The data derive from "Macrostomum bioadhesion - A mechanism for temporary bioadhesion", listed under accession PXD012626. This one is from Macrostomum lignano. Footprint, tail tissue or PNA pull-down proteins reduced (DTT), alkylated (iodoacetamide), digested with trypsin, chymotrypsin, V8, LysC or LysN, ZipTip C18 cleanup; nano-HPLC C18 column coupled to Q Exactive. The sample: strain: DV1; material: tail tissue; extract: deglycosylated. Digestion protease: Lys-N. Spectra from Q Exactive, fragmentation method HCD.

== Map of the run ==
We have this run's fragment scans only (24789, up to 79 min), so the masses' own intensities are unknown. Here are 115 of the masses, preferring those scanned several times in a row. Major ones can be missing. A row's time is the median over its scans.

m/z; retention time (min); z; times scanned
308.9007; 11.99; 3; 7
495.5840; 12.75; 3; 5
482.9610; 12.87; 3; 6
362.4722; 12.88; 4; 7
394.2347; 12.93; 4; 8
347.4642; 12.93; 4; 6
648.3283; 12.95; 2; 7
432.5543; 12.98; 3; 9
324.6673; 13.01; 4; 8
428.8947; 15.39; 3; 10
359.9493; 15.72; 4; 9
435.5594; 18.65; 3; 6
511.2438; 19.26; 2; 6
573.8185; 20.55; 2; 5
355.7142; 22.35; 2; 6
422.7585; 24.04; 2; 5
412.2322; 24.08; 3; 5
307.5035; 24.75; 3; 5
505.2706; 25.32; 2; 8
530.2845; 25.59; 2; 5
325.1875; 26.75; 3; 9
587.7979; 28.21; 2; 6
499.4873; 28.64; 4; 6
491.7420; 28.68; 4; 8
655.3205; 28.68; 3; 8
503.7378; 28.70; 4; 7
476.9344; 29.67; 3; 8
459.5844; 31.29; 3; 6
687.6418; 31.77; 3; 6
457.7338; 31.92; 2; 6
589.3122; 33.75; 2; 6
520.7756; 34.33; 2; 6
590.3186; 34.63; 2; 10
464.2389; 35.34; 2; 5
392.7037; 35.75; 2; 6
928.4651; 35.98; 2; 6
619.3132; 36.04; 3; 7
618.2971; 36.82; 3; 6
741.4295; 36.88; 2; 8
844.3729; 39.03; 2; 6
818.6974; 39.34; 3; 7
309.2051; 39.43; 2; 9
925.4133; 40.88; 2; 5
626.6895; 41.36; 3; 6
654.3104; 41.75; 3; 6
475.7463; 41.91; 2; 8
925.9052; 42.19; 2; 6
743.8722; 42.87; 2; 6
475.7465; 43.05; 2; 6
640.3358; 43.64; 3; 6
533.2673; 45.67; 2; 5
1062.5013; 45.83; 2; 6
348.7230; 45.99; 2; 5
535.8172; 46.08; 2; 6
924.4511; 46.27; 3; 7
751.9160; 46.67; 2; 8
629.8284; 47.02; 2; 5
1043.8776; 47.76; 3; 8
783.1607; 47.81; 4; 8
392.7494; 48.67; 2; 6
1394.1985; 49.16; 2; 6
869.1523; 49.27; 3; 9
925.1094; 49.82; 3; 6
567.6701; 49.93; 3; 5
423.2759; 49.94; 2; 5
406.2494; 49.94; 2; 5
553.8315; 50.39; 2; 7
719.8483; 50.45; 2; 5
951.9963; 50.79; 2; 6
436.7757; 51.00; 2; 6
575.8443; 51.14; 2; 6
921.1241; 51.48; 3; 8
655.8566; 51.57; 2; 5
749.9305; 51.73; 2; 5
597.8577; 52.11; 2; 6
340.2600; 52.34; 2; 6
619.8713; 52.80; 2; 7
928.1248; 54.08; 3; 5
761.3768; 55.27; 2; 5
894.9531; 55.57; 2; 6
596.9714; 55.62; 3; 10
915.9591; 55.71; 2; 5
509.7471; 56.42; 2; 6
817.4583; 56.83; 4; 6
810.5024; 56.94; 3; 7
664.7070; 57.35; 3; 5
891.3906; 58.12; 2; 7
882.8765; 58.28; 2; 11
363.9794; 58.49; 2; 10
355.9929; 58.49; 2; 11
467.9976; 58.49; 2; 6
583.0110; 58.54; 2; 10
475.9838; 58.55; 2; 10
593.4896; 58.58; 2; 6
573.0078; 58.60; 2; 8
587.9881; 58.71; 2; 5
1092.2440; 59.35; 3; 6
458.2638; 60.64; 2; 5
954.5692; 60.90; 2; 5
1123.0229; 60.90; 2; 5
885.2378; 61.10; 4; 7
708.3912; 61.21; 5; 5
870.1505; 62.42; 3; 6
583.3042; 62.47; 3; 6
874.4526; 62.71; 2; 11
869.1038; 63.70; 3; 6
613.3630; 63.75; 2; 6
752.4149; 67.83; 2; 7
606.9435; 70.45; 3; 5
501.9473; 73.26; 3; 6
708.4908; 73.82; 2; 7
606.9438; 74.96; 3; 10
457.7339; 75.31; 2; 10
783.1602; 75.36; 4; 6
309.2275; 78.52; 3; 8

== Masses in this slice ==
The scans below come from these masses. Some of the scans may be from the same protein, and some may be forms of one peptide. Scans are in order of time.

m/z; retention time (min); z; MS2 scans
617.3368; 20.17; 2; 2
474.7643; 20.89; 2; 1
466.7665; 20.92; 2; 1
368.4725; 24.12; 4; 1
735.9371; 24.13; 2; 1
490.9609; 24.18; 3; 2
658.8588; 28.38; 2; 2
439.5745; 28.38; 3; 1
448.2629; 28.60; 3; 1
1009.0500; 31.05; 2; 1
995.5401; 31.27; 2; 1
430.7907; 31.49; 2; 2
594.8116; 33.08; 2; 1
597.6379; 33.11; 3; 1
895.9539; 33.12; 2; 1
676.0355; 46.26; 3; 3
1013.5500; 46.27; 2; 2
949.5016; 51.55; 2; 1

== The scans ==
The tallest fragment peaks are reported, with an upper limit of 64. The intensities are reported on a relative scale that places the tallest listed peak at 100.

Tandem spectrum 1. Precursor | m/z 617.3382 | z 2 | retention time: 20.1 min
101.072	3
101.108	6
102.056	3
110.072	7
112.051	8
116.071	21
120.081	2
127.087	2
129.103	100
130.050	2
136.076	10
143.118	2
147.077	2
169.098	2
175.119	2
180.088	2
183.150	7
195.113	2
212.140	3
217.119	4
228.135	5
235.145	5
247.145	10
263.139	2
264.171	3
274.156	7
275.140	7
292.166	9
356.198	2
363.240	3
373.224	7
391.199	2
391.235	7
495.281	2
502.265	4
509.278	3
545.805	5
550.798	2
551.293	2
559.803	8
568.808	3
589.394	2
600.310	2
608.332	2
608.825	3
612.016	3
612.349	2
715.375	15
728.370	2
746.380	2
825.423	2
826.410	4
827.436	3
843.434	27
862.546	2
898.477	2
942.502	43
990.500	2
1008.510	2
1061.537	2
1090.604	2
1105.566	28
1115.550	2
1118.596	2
Matched peaks: 101.072 is imm(Q), 101.108 is a1, 102.056 is imm(E), 116.071 is y1, 136.076 is imm(Y), 217.119 is y2, 228.135 is int. VQ, 235.145 is int. YV-CO, 263.139 is int. YV, 264.171 is a2, 274.156 is b2-H2O, 275.140 is b2-NH3, 292.166 is b2, 363.240 is a3, 373.224 is b3-H2O, 391.199 is int. YVQ, 391.235 is b3, 502.265 is y4, 509.278 is b8++, 550.798 is b9-H2O++, 551.293 is b9-NH3++, 559.803 is b9++, 608.332 is p-H2O++, 608.825 is p-NH3++, 715.375 is y6, 825.423 is y7-H2O, 826.410 is y7-NH3, 843.434 is y7, 942.502 is y8, 1090.604 is a9, 1105.566 is y9, 1118.596 is b9
Leading candidate: KYVQVNRETP
Match confidence: 90%
Protein: Adhesion protein 2 (A0A411ACY6)

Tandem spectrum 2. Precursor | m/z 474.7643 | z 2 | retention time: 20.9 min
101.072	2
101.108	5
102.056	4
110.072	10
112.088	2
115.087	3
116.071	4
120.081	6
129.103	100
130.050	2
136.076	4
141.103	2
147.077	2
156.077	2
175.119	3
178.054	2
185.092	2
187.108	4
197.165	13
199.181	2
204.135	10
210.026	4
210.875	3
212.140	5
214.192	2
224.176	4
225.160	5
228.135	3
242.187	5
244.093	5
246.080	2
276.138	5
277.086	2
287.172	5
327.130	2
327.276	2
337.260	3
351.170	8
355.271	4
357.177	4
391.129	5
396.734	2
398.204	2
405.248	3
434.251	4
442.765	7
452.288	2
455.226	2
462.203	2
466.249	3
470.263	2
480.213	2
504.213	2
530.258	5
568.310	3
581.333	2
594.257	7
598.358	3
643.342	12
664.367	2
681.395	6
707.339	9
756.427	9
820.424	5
Matched peaks: 101.108 is a1, 102.056 is imm(E), 187.108 is y2-NH3, 204.135 is y2, 214.192 is a2, 224.176 is b2-H2O, 225.160 is b2-NH3, 242.187 is b2, 287.172 is y3-CH4SO, 327.276 is a3, 337.260 is b3-H2O, 351.170 is y3, 355.271 is b3, 357.177 is int. INE, 391.129 is int. NEM[+15.9949], 442.765 is p-CH4SO++, 452.288 is b4-NH3, 462.203 is y4-H2O, 466.249 is p-NH3++, 470.263 is int. LINE, 480.213 is y4, 504.213 is int. INEM[+15.9949], 530.258 is y5-CH4SO, 581.333 is b5-NH3, 594.257 is y5, 598.358 is b5, 643.342 is y6-CH4SO, 681.395 is b6-CH4SO, 707.339 is y6, 756.427 is y7-CH4SO, 820.424 is y7
Leading candidate: KLINEM[+15.9949]KG
Match confidence: 99%
Protein: Large ribosomal subunit protein P2 (BOX15_Mlig024093g1, A0A267EPU5)

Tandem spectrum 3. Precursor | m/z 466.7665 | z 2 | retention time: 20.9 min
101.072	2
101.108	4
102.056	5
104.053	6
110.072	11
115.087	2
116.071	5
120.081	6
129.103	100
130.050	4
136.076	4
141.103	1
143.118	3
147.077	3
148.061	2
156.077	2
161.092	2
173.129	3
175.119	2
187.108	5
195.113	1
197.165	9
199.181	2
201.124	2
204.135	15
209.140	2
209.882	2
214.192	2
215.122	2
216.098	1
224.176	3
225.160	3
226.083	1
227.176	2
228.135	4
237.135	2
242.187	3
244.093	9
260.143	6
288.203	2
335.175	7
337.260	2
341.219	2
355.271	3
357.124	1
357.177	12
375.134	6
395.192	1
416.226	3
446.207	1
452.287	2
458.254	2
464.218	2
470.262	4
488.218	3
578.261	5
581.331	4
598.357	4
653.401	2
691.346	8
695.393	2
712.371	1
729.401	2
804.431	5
Against scan 2, this peptide measures about 16.00 Da lighter. Recurring here: that scan's b2, b3, b5 and y2. Moved by the same mass: that scan's y3 to 335.175, y4 to 464.218, y5 to 578.261, y6 to 691.346, y7 to 804.431.
Matched peaks: 101.108 is a1, 102.056 is imm(E), 104.053 is imm(M), 187.108 is y2-NH3, 204.135 is y2, 214.192 is a2, 224.176 is b2-H2O, 225.160 is b2-NH3, 242.187 is b2, 335.175 is y3, 337.260 is b3-H2O, 341.219 is int. LIN, 355.271 is b3, 357.124 is int. NEM-H2O, 357.177 is int. INE, 375.134 is int. NEM, 446.207 is y4-H2O, 452.287 is b4-NH3, 458.254 is p-NH3++, 464.218 is y4, 470.262 is int. LINE, 488.218 is int. INEM, 578.261 is y5, 581.331 is b5-NH3, 598.357 is b5, 691.346 is y6, 712.371 is b6-NH3, 729.401 is b6, 804.431 is y7
Leading candidate: KLINEMKG
Match confidence: 99%
Protein: Large ribosomal subunit protein P2 (BOX15_Mlig024093g1, A0A267EPU5)

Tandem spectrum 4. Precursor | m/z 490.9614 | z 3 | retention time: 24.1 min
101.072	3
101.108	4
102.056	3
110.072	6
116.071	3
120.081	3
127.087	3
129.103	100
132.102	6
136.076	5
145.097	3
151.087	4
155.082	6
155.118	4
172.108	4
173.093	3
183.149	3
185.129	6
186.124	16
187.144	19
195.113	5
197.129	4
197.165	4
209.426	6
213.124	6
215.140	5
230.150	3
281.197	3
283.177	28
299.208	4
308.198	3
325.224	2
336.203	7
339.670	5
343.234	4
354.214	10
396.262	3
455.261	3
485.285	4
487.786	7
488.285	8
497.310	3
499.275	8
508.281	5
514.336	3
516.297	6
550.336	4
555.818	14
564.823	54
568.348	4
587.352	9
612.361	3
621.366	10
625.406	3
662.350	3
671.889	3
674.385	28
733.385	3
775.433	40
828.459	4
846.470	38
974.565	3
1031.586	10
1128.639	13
Matched peaks: 101.108 is a1, 102.056 is imm(E), 127.087 is int. PG-CO, 132.102 is y1, 145.097 is int. AT-CO, 155.082 is int. PG, 173.093 is int. AT, 186.124 is int. GK, 187.144 is int. TL-CO, 197.129 is int. TL-H2O, 213.124 is b2-NH3, 215.140 is int. TL, 230.150 is b2, 283.177 is int. PGK, 325.224 is b3-H2O, 343.234 is b3, 354.214 is int. PGKA, 396.262 is int. LPGK, 455.261 is int. PGKAT, 485.285 is p-NH3+++, 487.786 is y9++, 488.285 is y4, 497.310 is b5, 516.297 is y10++, 555.818 is y11-H2O++, 564.823 is y11++, 587.352 is y5, 612.361 is y12-H2O++, 621.366 is y12++, 625.406 is b6, 671.889 is y13++, 674.385 is y6, 775.433 is y7, 828.459 is y8-H2O, 846.470 is y8, 974.565 is y9, 1031.586 is y10, 1128.639 is y11
Leading candidate: KTLPGKATSVRAEL
Match confidence: 99%
Protein: Adhesion protein 2 (A0A411ACY6)

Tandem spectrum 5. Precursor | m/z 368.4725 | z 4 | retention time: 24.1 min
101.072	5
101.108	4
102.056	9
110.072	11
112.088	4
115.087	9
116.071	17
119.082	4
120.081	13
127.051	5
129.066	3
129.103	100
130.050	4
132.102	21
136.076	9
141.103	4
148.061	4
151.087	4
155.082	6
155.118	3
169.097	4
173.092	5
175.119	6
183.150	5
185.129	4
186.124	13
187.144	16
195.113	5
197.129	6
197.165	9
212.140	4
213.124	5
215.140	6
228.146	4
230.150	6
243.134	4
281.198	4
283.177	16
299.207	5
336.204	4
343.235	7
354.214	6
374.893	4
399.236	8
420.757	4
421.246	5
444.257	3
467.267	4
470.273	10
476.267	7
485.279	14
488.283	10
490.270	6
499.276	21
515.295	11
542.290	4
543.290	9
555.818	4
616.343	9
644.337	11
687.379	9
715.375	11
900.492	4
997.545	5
The same neutral mass as scan 4, at another charge and at about the same time. Recurring here: that scan's b2, b3, y1 and y4.
Matched peaks: 101.108 is a1, 102.056 is imm(E), 112.088 is imm(R-NH3), 132.102 is y1, 212.140 is b2-H2O, 213.124 is b2-NH3, 230.150 is b2, 243.134 is y2-H2O, 343.235 is b3, 470.273 is y4-H2O, 488.283 is y4, 555.818 is y11-H2O++
Leading candidate: KTLPGKATSVRAEL
Match confidence: 90%
Protein: Adhesion protein 2 (A0A411ACY6)

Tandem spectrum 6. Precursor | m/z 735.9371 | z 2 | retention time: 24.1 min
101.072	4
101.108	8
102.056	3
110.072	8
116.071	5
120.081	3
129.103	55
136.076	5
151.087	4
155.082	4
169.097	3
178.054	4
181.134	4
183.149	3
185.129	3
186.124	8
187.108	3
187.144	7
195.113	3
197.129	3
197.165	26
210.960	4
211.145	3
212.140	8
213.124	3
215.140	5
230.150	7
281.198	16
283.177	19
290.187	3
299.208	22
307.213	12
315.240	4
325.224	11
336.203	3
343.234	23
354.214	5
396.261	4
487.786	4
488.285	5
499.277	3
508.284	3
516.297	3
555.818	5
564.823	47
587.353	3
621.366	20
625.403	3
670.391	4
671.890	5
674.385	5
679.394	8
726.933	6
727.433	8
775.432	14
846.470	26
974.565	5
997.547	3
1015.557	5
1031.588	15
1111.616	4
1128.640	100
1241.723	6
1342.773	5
The same neutral mass as scan 5, in a different charge state and at about the same time. The peaks in common include that scan's b2, b3 and y4.
Matched peaks: 101.108 is a1, 102.056 is imm(E), 155.082 is int. PG, 169.097 is int. SV-H2O, 183.149 is int. LP-CO, 186.124 is int. GK, 187.108 is int. SV, 187.144 is int. TL-CO, 197.129 is int. TL-H2O, 211.145 is int. LP, 212.140 is b2-H2O, 213.124 is b2-NH3, 215.140 is int. TL, 230.150 is b2, 283.177 is int. PGK, 315.240 is a3, 325.224 is b3-H2O, 343.234 is b3, 354.214 is int. PGKA, 396.261 is int. LPGK, 487.786 is y9++, 488.285 is y4, 516.297 is y10++, 555.818 is y11-H2O++, 564.823 is y11++, 587.353 is y5, 621.366 is y12++, 625.403 is b6, 670.391 is b13++, 671.890 is y13++, 674.385 is y6, 726.933 is p-H2O++, 727.433 is p-H2O++ M+1, 775.432 is y7, 846.470 is y8, 974.565 is y9, 1031.588 is y10, 1111.616 is y11-NH3, 1128.640 is y11, 1241.723 is y12, 1342.773 is y13
Leading candidate: KTLPGKATSVRAEL
Match confidence: 99%
Protein: Adhesion protein 2 (A0A411ACY6)

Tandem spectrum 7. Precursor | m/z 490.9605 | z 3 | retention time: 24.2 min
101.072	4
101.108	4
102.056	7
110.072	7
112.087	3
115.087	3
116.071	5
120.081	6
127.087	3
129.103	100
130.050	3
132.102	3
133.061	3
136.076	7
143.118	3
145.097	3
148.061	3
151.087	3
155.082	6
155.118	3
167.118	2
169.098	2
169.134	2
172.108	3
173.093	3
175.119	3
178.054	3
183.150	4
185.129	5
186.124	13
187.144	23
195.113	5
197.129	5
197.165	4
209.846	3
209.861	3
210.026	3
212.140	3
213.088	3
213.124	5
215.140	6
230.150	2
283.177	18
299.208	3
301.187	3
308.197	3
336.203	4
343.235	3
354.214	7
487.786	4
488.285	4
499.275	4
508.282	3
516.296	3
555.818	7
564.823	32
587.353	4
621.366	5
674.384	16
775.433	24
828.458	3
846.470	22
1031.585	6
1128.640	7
The same neutral mass as scan 6, in a different charge state and at about the same time. The peaks in common include that scan's y7, y8, y9++, y10, y10++, y11, y11++ and y12++.
Matched peaks: 101.108 is a1, 102.056 is imm(E), 112.087 is imm(R-NH3), 132.102 is y1, 212.140 is b2-H2O, 213.124 is b2-NH3, 230.150 is b2, 283.177 is int. PGK, 301.187 is int. KAT, 343.235 is b3, 354.214 is int. PGKA, 487.786 is y9++, 488.285 is y4, 516.296 is y10++, 555.818 is y11-H2O++, 564.823 is y11++, 587.353 is y5, 621.366 is y12++, 674.384 is y6, 775.433 is y7, 828.458 is y8-H2O, 846.470 is y8, 1031.585 is y10, 1128.640 is y11
Leading candidate: KTLPGKATSVRAEL
Match confidence: 99%
Protein: Adhesion protein 2 (A0A411ACY6)

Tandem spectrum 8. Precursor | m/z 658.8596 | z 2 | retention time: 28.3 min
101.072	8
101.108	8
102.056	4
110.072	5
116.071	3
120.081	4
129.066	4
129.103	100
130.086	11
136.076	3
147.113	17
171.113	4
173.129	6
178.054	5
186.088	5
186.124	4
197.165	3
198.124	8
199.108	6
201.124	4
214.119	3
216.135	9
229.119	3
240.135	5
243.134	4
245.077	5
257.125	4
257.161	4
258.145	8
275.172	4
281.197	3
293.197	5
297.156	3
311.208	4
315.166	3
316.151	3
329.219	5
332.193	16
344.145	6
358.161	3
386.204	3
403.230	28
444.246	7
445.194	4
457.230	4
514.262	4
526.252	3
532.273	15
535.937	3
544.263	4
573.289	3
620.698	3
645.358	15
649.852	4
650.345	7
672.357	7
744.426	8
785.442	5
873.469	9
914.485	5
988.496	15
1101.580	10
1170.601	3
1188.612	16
Matched peaks: 101.072 is imm(Q), 101.108 is a1, 102.056 is imm(E), 129.066 is int. AG, 129.103 is y1-H2O, 130.086 is y1-NH3, 147.113 is y1, 173.129 is int. SI-CO, 186.088 is int. GQ, 198.124 is b2-H2O, 199.108 is b2-NH3, 201.124 is int. SI, 216.135 is b2, 229.119 is int. ID, 243.134 is int. IE, 245.077 is int. DE, 257.125 is int. AGQ, 257.161 is y2-H2O, 258.145 is y2-NH3, 275.172 is y2, 311.208 is b3-H2O, 315.166 is y3-NH3, 316.151 is int. SID, 329.219 is b3, 332.193 is y3, 344.145 is int. DEV, 358.161 is int. IDE, 386.204 is y4-NH3, 403.230 is y4, 444.246 is b4, 445.194 is int. SIDE, 457.230 is int. IDEV, 514.262 is y5-H2O, 532.273 is y5, 573.289 is b5, 645.358 is y6, 649.852 is p-H2O++, 650.345 is p-NH3++, 672.357 is b6, 744.426 is y7, 785.442 is b7, 873.469 is y8, 914.485 is b8, 988.496 is y9, 1101.580 is y10, 1170.601 is b11, 1188.612 is y11
Leading candidate: KSIDEVIEAGQK
Match confidence: 99%
Protein: Large ribosomal subunit protein P2 (BOX15_Mlig024093g1, A0A267EPU5)

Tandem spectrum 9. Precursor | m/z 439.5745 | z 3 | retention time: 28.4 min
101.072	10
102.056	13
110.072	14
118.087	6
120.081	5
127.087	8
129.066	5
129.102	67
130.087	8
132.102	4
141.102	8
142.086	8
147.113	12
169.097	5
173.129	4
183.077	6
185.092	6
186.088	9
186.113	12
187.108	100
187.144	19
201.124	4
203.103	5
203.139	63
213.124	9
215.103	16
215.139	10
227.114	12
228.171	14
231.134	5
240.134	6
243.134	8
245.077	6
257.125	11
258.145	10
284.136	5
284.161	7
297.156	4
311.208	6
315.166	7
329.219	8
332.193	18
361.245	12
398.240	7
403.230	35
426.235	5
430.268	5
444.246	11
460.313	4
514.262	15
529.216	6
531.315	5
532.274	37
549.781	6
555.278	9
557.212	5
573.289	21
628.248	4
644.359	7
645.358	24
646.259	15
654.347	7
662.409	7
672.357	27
The same neutral mass as scan 8, at another charge and at about the same time. The peaks in common include that scan's b4, b5, b6, y1, y3, y4, y5 and y6.
Matched peaks: 101.072 is imm(Q), 102.056 is imm(E), 129.102 is y1-H2O, 130.087 is y1-NH3, 147.113 is y1, 257.125 is int. AGQ, 258.145 is y2-NH3, 311.208 is b3-H2O, 315.166 is y3-NH3, 329.219 is b3, 332.193 is y3, 403.230 is y4, 426.235 is b4-H2O, 444.246 is b4, 514.262 is y5-H2O, 532.274 is y5, 555.278 is b5-H2O, 573.289 is b5, 644.359 is a6, 645.358 is y6, 654.347 is b6-H2O, 672.357 is b6
Leading candidate: KSIDEVIEAGQK
Match confidence: 99%
Protein: Large ribosomal subunit protein P2 (BOX15_Mlig024093g1, A0A267EPU5)

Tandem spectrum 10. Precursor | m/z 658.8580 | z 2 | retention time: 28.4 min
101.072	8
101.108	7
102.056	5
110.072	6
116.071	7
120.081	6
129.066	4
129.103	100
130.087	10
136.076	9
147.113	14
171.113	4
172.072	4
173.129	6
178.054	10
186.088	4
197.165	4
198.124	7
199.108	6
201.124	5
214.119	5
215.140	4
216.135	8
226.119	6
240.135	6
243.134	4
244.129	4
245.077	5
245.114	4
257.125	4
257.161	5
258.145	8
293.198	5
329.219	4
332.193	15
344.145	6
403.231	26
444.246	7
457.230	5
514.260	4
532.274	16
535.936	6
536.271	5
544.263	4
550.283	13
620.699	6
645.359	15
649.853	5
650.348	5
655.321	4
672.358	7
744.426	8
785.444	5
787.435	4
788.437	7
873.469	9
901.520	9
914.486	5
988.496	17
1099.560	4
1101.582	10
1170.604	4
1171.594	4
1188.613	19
Same neutral mass as scan 9, at another charge and at about the same time. Shared peaks include that scan's b3, b4, b6, y1, y3, y4, y5 and y6.
Matched peaks: 101.072 is imm(Q), 101.108 is a1, 102.056 is imm(E), 129.066 is int. AG, 129.103 is y1-H2O, 130.087 is y1-NH3, 147.113 is y1, 173.129 is int. SI-CO, 186.088 is int. GQ, 198.124 is b2-H2O, 199.108 is b2-NH3, 201.124 is int. SI, 215.140 is int. IE-CO, 216.135 is b2, 243.134 is int. IE, 245.077 is int. DE, 257.125 is int. AGQ, 257.161 is y2-H2O, 258.145 is y2-NH3, 329.219 is b3, 332.193 is y3, 344.145 is int. DEV, 403.231 is y4, 444.246 is b4, 457.230 is int. IDEV, 514.260 is y5-H2O, 532.274 is y5, 645.359 is y6, 649.853 is p-H2O++, 650.348 is p-NH3++, 672.358 is b6, 744.426 is y7, 785.444 is b7, 873.469 is y8, 914.486 is b8, 988.496 is y9, 1101.582 is y10, 1170.604 is b11, 1171.594 is y11-NH3, 1188.613 is y11
Leading candidate: KSIDEVIEAGQK
Match confidence: 99%
Protein: Large ribosomal subunit protein P2 (BOX15_Mlig024093g1, A0A267EPU5)

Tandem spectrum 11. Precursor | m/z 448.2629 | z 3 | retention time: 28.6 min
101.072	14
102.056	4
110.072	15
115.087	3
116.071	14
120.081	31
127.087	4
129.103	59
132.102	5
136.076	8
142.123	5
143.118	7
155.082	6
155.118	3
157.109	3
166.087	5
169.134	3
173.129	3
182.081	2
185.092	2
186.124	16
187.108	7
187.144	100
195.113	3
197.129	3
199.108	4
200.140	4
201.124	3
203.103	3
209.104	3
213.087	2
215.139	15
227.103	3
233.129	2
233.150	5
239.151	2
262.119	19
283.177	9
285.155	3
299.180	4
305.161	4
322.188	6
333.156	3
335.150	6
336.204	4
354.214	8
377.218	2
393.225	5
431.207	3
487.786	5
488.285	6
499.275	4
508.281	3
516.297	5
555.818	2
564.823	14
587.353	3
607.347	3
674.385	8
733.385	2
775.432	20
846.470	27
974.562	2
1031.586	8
Against scan 6, the neutral mass is about 128.09 Da lighter. Shared peaks include scan 6's y6, y7, y8, y9, y9++, y10, y10++ and y11++. Moved by the same mass: scan 6's b3 to 215.139 (b2 here).
Matched peaks: 102.056 is imm(E), 132.102 is y1, 187.144 is a2, 197.129 is b2-H2O, 215.139 is b2, 283.177 is int. PGK, 354.214 is int. PGKA, 487.786 is y9++, 488.285 is y4, 516.297 is y10++, 555.818 is y11-H2O++, 564.823 is y11++, 587.353 is y5, 674.385 is y6, 775.432 is y7, 846.470 is y8, 974.562 is y9, 1031.586 is y10
Leading candidate: TLPGKATSVRAEL
Match confidence: 99%
Protein: Adhesion protein 2 (A0A411ACY6)

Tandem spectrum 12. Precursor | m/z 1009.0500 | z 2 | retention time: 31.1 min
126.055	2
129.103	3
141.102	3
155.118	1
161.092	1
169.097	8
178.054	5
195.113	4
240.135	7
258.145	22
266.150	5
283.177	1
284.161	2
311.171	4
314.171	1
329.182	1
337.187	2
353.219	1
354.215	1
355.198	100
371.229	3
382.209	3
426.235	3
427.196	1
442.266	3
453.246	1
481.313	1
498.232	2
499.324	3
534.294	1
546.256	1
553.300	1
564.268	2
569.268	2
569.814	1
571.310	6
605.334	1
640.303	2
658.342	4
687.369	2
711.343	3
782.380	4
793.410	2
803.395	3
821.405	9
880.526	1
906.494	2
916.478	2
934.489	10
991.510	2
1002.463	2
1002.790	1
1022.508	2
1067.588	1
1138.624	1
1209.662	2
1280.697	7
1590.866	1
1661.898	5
Matched peaks: 141.102 is int. AP-CO, 161.092 is y2, 169.097 is int. AP, 195.113 is int. PP, 240.135 is y3-H2O, 258.145 is y3, 266.150 is int. APP, 284.161 is int. SVP, 311.171 is int. AAAP, 337.187 is y4-H2O, 355.198 is y4, 371.229 is int. LASV, 382.209 is int. PAAAA, 426.235 is y5, 427.196 is int. PSGGGA, 481.313 is b5-H2O, 499.324 is b5, 534.294 is b13++, 569.814 is b14++, 605.334 is b15++, 1067.588 is b13, 1138.624 is b14, 1209.662 is b15, 1280.697 is b16, 1590.866 is b20, 1661.898 is b21
Leading candidate: KLASVPSGGGAAAAAAPAAAAPPAA via the M+1 peak
Match confidence: 90%
Protein: a variant or close relative of Large ribosomal subunit protein P2 (BOX15_Mlig024093g1, A0A267EPU5)

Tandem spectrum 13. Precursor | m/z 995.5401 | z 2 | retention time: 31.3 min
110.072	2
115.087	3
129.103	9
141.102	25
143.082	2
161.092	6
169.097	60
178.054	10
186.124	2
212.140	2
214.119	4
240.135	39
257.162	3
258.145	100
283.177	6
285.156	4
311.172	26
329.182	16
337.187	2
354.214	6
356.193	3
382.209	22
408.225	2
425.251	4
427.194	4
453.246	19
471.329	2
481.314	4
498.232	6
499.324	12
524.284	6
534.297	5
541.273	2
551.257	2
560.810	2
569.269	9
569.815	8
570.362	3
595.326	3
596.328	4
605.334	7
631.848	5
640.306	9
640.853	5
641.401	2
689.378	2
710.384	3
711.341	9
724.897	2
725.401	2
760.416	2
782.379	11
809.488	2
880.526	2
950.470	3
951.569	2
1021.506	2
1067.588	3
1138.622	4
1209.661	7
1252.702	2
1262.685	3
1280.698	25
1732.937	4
Matched peaks: 141.102 is int. AP-CO, 143.082 is y2-H2O, 161.092 is y2, 169.097 is int. AP, 214.119 is int. AAA, 240.135 is y3-H2O, 258.145 is y3, 285.156 is int. AAAA, 311.172 is y4-H2O, 329.182 is y4, 382.209 is int. PAAAA, 427.194 is int. PSGGGA, 453.246 is int. PAAAAA, 471.329 is a5, 481.314 is b5-H2O, 499.324 is b5, 534.297 is b13++, 560.810 is b14-H2O++, 569.815 is b14++, 596.328 is b15-H2O++, 605.334 is b15++, 631.848 is b16-H2O++, 640.853 is b16++, 689.378 is b17++, 710.384 is y9, 724.897 is b18++, 725.401 is b18++ M+1, 760.416 is b19++, 1067.588 is b13, 1138.622 is b14, 1209.661 is b15, 1252.702 is a16, 1262.685 is b16-H2O, 1280.698 is b16, 1732.937 is b22
Leading candidate: KLASVPSGGGAAAAAAPAAAAAPAA
Match confidence: 90%
Protein: Large ribosomal subunit protein P2 (BOX15_Mlig024093g1, A0A267EPU5)

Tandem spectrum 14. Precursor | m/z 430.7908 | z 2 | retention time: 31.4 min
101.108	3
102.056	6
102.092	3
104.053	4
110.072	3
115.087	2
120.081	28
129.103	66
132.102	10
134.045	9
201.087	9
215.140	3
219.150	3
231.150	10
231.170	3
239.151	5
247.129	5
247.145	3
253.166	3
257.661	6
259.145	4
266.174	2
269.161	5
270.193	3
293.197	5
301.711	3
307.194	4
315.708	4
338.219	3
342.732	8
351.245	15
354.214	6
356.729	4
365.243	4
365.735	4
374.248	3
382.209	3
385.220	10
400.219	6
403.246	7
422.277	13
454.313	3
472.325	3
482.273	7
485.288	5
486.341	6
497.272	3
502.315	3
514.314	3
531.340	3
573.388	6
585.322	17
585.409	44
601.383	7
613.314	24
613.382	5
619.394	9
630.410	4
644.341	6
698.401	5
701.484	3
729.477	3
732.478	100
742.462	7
Matched peaks: 101.108 is a1, 120.081 is imm(F), 132.102 is y1, 219.150 is int. FV-CO, 231.170 is y2, 247.145 is int. FV, 257.661 is b4-NH3++, 259.145 is b2-NH3, 266.174 is b4++, 307.194 is b5-NH3++, 315.708 is b5++, 356.729 is b6-NH3++, 365.243 is b6++, 403.246 is int. FVR, 422.277 is p-NH3++, 454.313 is int. VRVV, 486.341 is y4, 502.315 is int. FVRV, 514.314 is b4-NH3, 531.340 is b4, 585.409 is y5, 613.382 is b5-NH3, 630.410 is b5, 701.484 is a6, 729.477 is b6, 732.478 is y6
Leading candidate: KFVRVVL
Match confidence: 99%
Protein: Adhesion protein 2 (A0A411ACY6)

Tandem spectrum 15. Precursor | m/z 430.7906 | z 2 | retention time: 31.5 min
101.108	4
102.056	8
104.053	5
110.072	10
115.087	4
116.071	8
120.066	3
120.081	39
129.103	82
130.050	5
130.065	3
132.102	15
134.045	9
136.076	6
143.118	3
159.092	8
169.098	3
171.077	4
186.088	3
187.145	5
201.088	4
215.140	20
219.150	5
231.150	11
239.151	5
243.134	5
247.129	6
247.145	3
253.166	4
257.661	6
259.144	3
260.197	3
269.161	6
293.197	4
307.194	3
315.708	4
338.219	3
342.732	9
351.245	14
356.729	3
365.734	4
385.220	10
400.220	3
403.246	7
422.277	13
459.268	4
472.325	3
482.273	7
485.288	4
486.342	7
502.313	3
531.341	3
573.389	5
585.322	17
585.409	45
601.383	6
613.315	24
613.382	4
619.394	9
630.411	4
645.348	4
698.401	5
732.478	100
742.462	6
The same precursor as scan 14 and at about the same time. Recurring here: that scan's b4, b5, b5++, y1, y4, y5 and y6.
Matched peaks: 101.108 is a1, 120.081 is imm(F), 132.102 is y1, 257.661 is b4-NH3++, 259.144 is b2-NH3, 307.194 is b5-NH3++, 315.708 is b5++, 356.729 is b6-NH3++, 403.246 is int. FVR, 422.277 is p-NH3++, 486.342 is y4, 502.313 is int. FVRV, 531.341 is b4, 585.409 is y5, 613.382 is b5-NH3, 630.411 is b5, 732.478 is y6
Leading candidate: KFVRVVL
Match confidence: 99%
Protein: Adhesion protein 2 (A0A411ACY6)

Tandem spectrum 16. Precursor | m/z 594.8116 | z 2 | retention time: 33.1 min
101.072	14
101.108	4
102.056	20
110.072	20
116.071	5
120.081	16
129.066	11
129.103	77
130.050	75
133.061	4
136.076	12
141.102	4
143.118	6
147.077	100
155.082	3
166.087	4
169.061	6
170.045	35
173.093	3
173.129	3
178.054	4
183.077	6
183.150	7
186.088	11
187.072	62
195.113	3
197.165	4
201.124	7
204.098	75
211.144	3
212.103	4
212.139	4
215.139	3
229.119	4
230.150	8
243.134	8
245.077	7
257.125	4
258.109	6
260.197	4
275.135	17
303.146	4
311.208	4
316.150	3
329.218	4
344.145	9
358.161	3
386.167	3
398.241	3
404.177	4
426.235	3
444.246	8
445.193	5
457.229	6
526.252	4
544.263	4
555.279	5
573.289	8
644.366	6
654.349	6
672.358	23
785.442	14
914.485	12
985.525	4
Relative to scan 10, the neutral mass is about 128.09 Da lighter. The peaks in common include that scan's b3, b4, b6, b7 and b8. Moved by the same mass: scan 10's y3 to 204.098 (y2 here), y4 to 275.135 (y3 here), y5 to 404.177 (y4 here).
Matched peaks: 101.072 is imm(Q), 101.108 is a1, 102.056 is imm(E), 129.066 is y1-H2O, 130.050 is y1-NH3, 147.077 is y1, 173.129 is int. SI-CO, 186.088 is y2-H2O, 187.072 is y2-NH3, 201.124 is int. SI, 204.098 is y2, 215.139 is int. IE-CO, 229.119 is int. ID, 243.134 is int. IE, 245.077 is int. DE, 257.125 is y3-H2O, 258.109 is y3-NH3, 275.135 is y3, 311.208 is b3-H2O, 316.150 is int. SID, 329.218 is b3, 344.145 is int. DEV, 358.161 is int. IDE, 386.167 is y4-H2O, 404.177 is y4, 426.235 is b4-H2O, 444.246 is b4, 445.193 is int. SIDE, 457.229 is int. IDEV, 555.279 is b5-H2O, 573.289 is b5, 644.366 is a6, 654.349 is b6-H2O, 672.358 is b6, 785.442 is b7, 914.485 is b8, 985.525 is b9
Leading candidate: KSIDEVIEAGQ
Match confidence: 99%
Protein: Large ribosomal subunit protein P2 (BOX15_Mlig024093g1, A0A267EPU5)

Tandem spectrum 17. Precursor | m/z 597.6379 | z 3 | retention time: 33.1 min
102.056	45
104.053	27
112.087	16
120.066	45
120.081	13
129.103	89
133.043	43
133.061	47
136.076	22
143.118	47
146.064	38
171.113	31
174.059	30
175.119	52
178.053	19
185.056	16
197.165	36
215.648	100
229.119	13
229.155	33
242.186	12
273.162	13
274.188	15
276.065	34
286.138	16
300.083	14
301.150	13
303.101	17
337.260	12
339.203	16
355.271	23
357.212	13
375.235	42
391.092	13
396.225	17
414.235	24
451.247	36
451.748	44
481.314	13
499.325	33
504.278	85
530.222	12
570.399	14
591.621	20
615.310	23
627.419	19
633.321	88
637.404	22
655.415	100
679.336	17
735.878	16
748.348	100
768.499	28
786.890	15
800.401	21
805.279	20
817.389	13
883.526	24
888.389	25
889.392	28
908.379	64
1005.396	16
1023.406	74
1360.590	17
Matched peaks: 102.056 is y1-H2O, 112.087 is imm(R-NH3), 120.066 is y1, 133.043 is imm(C(cam)), 143.118 is int. LG-CO, 171.113 is int. LG, 229.119 is int. ID, 242.186 is b2, 276.065 is int. DC[+57.0215], 286.138 is int. GID, 301.150 is int. GSVG, 337.260 is b3-H2O, 355.271 is b3, 357.212 is int. LGSV, 375.235 is y3, 391.092 is int. DC[+57.0215]D, 481.314 is b5-H2O, 499.325 is b5, 504.278 is y4, 530.222 is int. DEER, 615.310 is y5-H2O, 627.419 is a7, 633.321 is y5, 637.404 is b7-H2O, 655.415 is b7, 748.348 is y6, 768.499 is b8, 786.890 is b14++, 883.526 is b9, 908.379 is y7, 1005.396 is y8-H2O, 1023.406 is y8
Leading candidate: KILGSVGIDC[+57.0215]DEERVT
Match confidence: 99%
Protein: Large ribosomal subunit protein P2 (BOX15_Mlig024093g1, A0A267EPU5)

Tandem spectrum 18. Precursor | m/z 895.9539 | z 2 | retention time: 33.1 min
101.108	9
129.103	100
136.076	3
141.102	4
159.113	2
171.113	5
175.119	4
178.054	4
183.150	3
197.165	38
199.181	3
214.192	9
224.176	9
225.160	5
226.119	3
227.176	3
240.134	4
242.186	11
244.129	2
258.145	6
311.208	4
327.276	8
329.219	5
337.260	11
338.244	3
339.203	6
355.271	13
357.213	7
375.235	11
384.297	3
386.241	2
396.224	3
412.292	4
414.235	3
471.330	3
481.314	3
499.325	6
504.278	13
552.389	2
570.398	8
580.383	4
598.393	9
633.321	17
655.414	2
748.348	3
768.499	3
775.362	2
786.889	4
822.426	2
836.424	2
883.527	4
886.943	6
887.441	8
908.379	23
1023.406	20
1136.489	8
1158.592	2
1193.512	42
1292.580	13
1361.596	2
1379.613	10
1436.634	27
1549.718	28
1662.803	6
The same neutral mass as scan 17, at another charge and at about the same time. Recurring here: scan 17's b9, b14++, y3, y4, y5, y6, y7 and y8.
Matched peaks: 101.108 is a1, 171.113 is int. LG, 199.181 is int. IL-CO, 214.192 is a2, 224.176 is b2-H2O, 225.160 is b2-NH3, 226.119 is int. GSV-H2O, 227.176 is int. IL, 240.134 is int. LGS-H2O, 242.186 is b2, 244.129 is int. GSV, 258.145 is int. LGS, 327.276 is a3, 337.260 is b3-H2O, 338.244 is b3-NH3, 355.271 is b3, 357.213 is int. LGSV, 375.235 is y3, 384.297 is a4, 412.292 is b4, 471.330 is a5, 481.314 is b5-H2O, 499.325 is b5, 504.278 is y4, 570.398 is a6, 580.383 is b6-H2O, 598.393 is b6, 633.321 is y5, 655.414 is b7, 748.348 is y6, 768.499 is b8, 775.362 is y14++, 786.889 is b14++, 836.424 is b15++, 883.527 is b9, 886.943 is p-H2O++, 887.441 is p-NH3++, 908.379 is y7, 1023.406 is y8, 1136.489 is y9, 1158.592 is b11, 1193.512 is y10, 1292.580 is y11, 1361.596 is y12-H2O, 1379.613 is y12, 1436.634 is y13, 1549.718 is y14, 1662.803 is y15
Leading candidate: KILGSVGIDC[+57.0215]DEERVT
Match confidence: 99%
Protein: Large ribosomal subunit protein P2 (BOX15_Mlig024093g1, A0A267EPU5)

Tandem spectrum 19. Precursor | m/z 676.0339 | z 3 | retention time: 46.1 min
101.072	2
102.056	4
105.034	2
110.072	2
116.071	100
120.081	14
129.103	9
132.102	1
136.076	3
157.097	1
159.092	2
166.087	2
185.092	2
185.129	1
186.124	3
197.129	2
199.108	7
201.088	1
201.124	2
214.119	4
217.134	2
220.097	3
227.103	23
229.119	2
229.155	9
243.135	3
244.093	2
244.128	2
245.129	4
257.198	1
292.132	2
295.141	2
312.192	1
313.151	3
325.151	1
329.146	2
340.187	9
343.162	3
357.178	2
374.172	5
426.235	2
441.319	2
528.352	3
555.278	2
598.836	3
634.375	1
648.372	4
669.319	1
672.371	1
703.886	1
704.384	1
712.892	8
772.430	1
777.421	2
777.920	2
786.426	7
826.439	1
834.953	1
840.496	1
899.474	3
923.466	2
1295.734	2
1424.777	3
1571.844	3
Matched peaks: 101.072 is imm(Q), 102.056 is imm(E), 116.071 is y1, 120.081 is imm(F), 129.103 is b2++, 157.097 is int. SP-CO, 185.092 is int. SP, 185.129 is int. AL, 186.124 is int. NV-CO, 199.108 is int. PE-CO, 201.124 is int. LS, 214.119 is int. NV, 217.134 is int. FP-CO, 227.103 is int. PE, 229.119 is int. VE, 229.155 is y2, 243.135 is int. LE, 244.093 is int. EN, 245.129 is int. FP, 257.198 is b2, 295.141 is int. PSQ-H2O, 313.151 is int. PSQ, 325.151 is int. ENV-H2O, 340.187 is y3-H2O, 343.162 is int. ENV, 357.178 is int. LEN, 374.172 is int. EFP, 426.235 is int. PSQL, 441.319 is b4, 528.352 is b5, 555.278 is int. PSQLE, 598.836 is b11++, 648.372 is b12++, 669.319 is int. PSQLEN, 703.886 is b13-H2O++, 704.384 is b13-NH3++, 712.892 is b13++, 777.421 is b14-H2O++, 777.920 is b14-NH3++, 786.426 is b14++, 826.439 is b15-NH3++, 834.953 is b15++, 840.496 is b8, 899.474 is b16++, 1295.734 is b12, 1424.777 is b13, 1571.844 is b14
Leading candidate: KKALSPSQLENVEFPELP
Match confidence: 99%
Protein: Adhesion protein 2 (A0A411ACY6)

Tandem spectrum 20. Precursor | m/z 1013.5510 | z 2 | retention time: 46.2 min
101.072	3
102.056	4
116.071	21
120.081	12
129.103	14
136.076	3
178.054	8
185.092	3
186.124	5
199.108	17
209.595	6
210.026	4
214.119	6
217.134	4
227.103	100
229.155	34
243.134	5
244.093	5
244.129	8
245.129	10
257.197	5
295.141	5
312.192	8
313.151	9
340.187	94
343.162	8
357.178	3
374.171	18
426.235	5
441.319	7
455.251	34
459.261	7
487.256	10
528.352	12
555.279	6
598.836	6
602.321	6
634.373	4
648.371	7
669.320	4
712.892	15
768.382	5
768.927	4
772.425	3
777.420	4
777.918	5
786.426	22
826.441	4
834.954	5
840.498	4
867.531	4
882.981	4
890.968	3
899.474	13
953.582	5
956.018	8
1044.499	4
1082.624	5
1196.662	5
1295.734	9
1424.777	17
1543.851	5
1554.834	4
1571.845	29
Same neutral mass as scan 19, at another charge and at about the same time. Recurring here: scan 19's b13, b13++, b14, b14++, b15++, b16++, y1 and y2.
Matched peaks: 101.072 is imm(Q), 102.056 is imm(E), 116.071 is y1, 120.081 is imm(F), 185.092 is int. SP, 186.124 is int. NV-CO, 199.108 is int. PE-CO, 214.119 is int. NV, 217.134 is int. FP-CO, 227.103 is int. PE, 229.155 is y2, 243.134 is int. LE, 244.093 is int. EN, 245.129 is int. FP, 257.197 is b2, 295.141 is int. PSQ-H2O, 313.151 is int. PSQ, 340.187 is y3-H2O, 343.162 is int. ENV, 357.178 is int. LEN, 374.171 is int. EFP, 426.235 is int. PSQL, 441.319 is b4, 455.251 is y4, 487.256 is int. FPEL, 528.352 is b5, 555.279 is int. PSQLE, 598.836 is b11++, 602.321 is y5, 648.371 is b12++, 669.320 is int. PSQLEN, 712.892 is b13++, 777.420 is b14-H2O++, 777.918 is b14-NH3++, 786.426 is b14++, 826.441 is b15-NH3++, 834.954 is b15++, 840.498 is b8, 890.968 is b16-NH3++, 899.474 is b16++, 953.582 is b9, 956.018 is b17++, 1082.624 is b10, 1196.662 is b11, 1295.734 is b12, 1424.777 is b13, 1543.851 is a14, 1571.845 is b14
Leading candidate: KKALSPSQLENVEFPELP
Match confidence: 99%
Protein: Adhesion protein 2 (A0A411ACY6)

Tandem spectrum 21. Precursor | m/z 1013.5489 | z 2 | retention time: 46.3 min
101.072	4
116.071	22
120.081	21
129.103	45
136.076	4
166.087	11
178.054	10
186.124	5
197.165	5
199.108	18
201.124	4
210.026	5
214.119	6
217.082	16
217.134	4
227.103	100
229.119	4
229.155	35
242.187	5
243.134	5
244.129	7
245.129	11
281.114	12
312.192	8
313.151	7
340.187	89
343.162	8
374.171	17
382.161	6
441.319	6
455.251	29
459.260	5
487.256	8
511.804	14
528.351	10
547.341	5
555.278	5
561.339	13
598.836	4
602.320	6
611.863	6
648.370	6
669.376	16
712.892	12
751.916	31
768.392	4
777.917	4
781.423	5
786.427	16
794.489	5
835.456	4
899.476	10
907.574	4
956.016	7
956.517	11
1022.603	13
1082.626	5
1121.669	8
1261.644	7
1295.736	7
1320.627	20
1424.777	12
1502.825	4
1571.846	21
The same neutral mass as scan 19, at another charge and at about the same time. Recurring here: that scan's b12++, b13, b13++, b14, b14++, b16++, y1 and y2.
Matched peaks: 101.072 is imm(Q), 116.071 is y1, 120.081 is imm(F), 229.155 is y2, 313.151 is int. PSQ, 340.187 is y3-H2O, 343.162 is int. ENV, 374.171 is int. EFP, 441.319 is b4, 455.251 is y4, 487.256 is int. FPEL, 528.351 is b5, 555.278 is int. PSQLE, 598.836 is b11++, 602.320 is y5, 648.370 is b12++, 712.892 is b13++, 777.917 is b14-NH3++, 786.427 is b14++, 899.476 is b16++, 956.016 is b17++, 956.517 is b17++ M+1, 1082.626 is b10, 1295.736 is b12, 1424.777 is b13, 1571.846 is b14
Leading candidate: KKALSPSQLENVEFPELP
Match confidence: 99%
Protein: Adhesion protein 2 (A0A411ACY6)

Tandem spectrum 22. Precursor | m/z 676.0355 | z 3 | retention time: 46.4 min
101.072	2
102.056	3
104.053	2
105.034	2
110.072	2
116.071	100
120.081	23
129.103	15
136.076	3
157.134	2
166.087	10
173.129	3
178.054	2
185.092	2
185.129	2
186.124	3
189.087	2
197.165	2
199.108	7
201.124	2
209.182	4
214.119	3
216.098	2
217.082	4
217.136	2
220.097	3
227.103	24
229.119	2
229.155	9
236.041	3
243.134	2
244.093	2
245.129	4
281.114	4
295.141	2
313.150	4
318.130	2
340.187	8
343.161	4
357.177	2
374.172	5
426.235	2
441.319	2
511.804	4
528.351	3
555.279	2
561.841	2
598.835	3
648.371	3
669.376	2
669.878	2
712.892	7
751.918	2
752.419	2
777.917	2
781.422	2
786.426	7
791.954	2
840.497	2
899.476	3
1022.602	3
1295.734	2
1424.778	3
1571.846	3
Same neutral mass as scan 21, at another charge and at about the same time. Recurring here: scan 21's b12++, b13, b13++, b14, b14++, b16++, y1 and y2.
Matched peaks: 101.072 is imm(Q), 102.056 is imm(E), 116.071 is y1, 120.081 is imm(F), 129.103 is b2++, 157.134 is int. AL-CO, 173.129 is int. LS-CO, 185.092 is int. SP, 185.129 is int. AL, 186.124 is int. NV-CO, 199.108 is int. PE-CO, 201.124 is int. LS, 214.119 is int. NV, 216.098 is int. SQ, 217.136 is int. FP-CO, 227.103 is int. PE, 229.119 is int. VE, 229.155 is y2, 243.134 is int. LE, 244.093 is int. EN, 245.129 is int. FP, 295.141 is int. PSQ-H2O, 313.150 is int. PSQ, 340.187 is y3-H2O, 343.161 is int. ENV, 357.177 is int. LEN, 374.172 is int. EFP, 426.235 is int. PSQL, 441.319 is b4, 528.351 is b5, 555.279 is int. PSQLE, 598.835 is b11++, 648.371 is b12++, 712.892 is b13++, 777.917 is b14-NH3++, 786.426 is b14++, 840.497 is b8, 899.476 is b16++, 1295.734 is b12, 1424.778 is b13, 1571.846 is b14
Leading candidate: KKALSPSQLENVEFPELP
Match confidence: 99%
Protein: Adhesion protein 2 (A0A411ACY6)

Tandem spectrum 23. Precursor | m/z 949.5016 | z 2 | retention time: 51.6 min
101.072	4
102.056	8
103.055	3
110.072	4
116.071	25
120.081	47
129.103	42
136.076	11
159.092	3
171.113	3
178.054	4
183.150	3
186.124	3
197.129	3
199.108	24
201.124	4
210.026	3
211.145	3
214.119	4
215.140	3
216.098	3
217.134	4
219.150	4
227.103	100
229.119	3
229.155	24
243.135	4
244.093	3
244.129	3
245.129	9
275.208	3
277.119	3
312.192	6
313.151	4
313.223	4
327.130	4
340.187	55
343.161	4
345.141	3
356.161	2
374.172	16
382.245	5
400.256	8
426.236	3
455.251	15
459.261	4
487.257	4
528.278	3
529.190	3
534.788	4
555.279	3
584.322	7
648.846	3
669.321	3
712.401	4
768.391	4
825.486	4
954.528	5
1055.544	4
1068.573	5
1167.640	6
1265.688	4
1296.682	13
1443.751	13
Against scan 19, this peptide measures about 128.09 Da lighter. Recurring here: that scan's y1 and y2. Moved by the same mass, divided by the ion's charge: scan 19's b4 to 313.223 (b3 here), b5 to 400.256 (b4 here), b8 to 712.401 (b7 here), b11++ to 534.788 (b10++ here), b12 to 1167.640 (b11 here).
Matched peaks: 101.072 is imm(Q), 102.056 is imm(E), 116.071 is y1, 120.081 is imm(F), 186.124 is int. NV-CO, 199.108 is int. PE-CO, 201.124 is int. LS, 211.145 is y2-H2O, 214.119 is int. NV, 215.140 is int. LE-CO, 216.098 is int. SQ, 217.134 is int. FP-CO, 227.103 is int. PE, 229.119 is int. VE, 229.155 is y2, 243.135 is int. LE, 244.093 is int. EN, 245.129 is int. FP, 277.119 is int. EF, 313.151 is int. PSQ, 313.223 is b3, 340.187 is y3-H2O, 343.161 is int. ENV, 356.161 is int. EFP-H2O, 374.172 is int. EFP, 382.245 is b4-H2O, 400.256 is b4, 426.236 is int. PSQL, 455.251 is y4, 487.257 is int. FPEL, 534.788 is b10++, 555.279 is int. PSQLE, 584.322 is b11++, 648.846 is b12++, 669.321 is int. PSQLEN, 712.401 is b7, 825.486 is b8, 954.528 is b9, 1068.573 is b10, 1167.640 is b11, 1296.682 is b12, 1443.751 is b13
Leading candidate: KALSPSQLENVEFPELP
Match confidence: 99%
Protein: Adhesion protein 2 (A0A411ACY6)

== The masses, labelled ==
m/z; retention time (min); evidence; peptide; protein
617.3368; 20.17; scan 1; KYVQVNRETP; Adhesion protein 2 (A0A411ACY6)
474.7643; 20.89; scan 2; KLINEM[+15.9949]KG; Large ribosomal subunit protein P2 (A0A267EPU5)
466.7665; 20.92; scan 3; KLINEMKG; Large ribosomal subunit protein P2 (A0A267EPU5)
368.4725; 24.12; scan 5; KTLPGKATSVRAEL; Adhesion protein 2 (A0A411ACY6)
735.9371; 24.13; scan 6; KTLPGKATSVRAEL; Adhesion protein 2 (A0A411ACY6)
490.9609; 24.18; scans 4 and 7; KTLPGKATSVRAEL; Adhesion protein 2 (A0A411ACY6)
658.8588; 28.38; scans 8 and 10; KSIDEVIEAGQK; Large ribosomal subunit protein P2 (A0A267EPU5)
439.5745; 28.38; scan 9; KSIDEVIEAGQK; Large ribosomal subunit protein P2 (A0A267EPU5)
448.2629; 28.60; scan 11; TLPGKATSVRAEL; Adhesion protein 2 (A0A411ACY6)
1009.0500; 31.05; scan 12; KLASVPSGGGAAAAAAPAAAAPPAA via the M+1 peak; a variant or close relative of Large ribosomal subunit protein P2 (A0A267EPU5)
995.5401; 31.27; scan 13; KLASVPSGGGAAAAAAPAAAAAPAA; Large ribosomal subunit protein P2 (A0A267EPU5)
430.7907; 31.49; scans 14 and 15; KFVRVVL; Adhesion protein 2 (A0A411ACY6)
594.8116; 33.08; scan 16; KSIDEVIEAGQ; Large ribosomal subunit protein P2 (A0A267EPU5)
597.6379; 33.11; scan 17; KILGSVGIDC[+57.0215]DEERVT; Large ribosomal subunit protein P2 (A0A267EPU5)
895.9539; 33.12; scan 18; KILGSVGIDC[+57.0215]DEERVT; Large ribosomal subunit protein P2 (A0A267EPU5)
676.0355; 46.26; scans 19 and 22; KKALSPSQLENVEFPELP; Adhesion protein 2 (A0A411ACY6)
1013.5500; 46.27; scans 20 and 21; KKALSPSQLENVEFPELP; Adhesion protein 2 (A0A411ACY6)
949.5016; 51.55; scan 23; KALSPSQLENVEFPELP; Adhesion protein 2 (A0A411ACY6)

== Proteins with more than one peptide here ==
- Scans 1, 4, 5, 6, 7, 11, 14, 15, 19, 20, 21, 22 and 23: 6 peptides of Adhesion protein 2 (A0A411ACY6). These scans cover residues 7432-7441, 7445-7462 and 7466-7486 of its 14794 residues.
- Scans 2, 3, 8, 9, 10, 12, 13, 16, 17 and 18: 6 peptides of Large ribosomal subunit protein P2 (BOX15_Mlig024093g1, A0A267EPU5) or of its close relatives.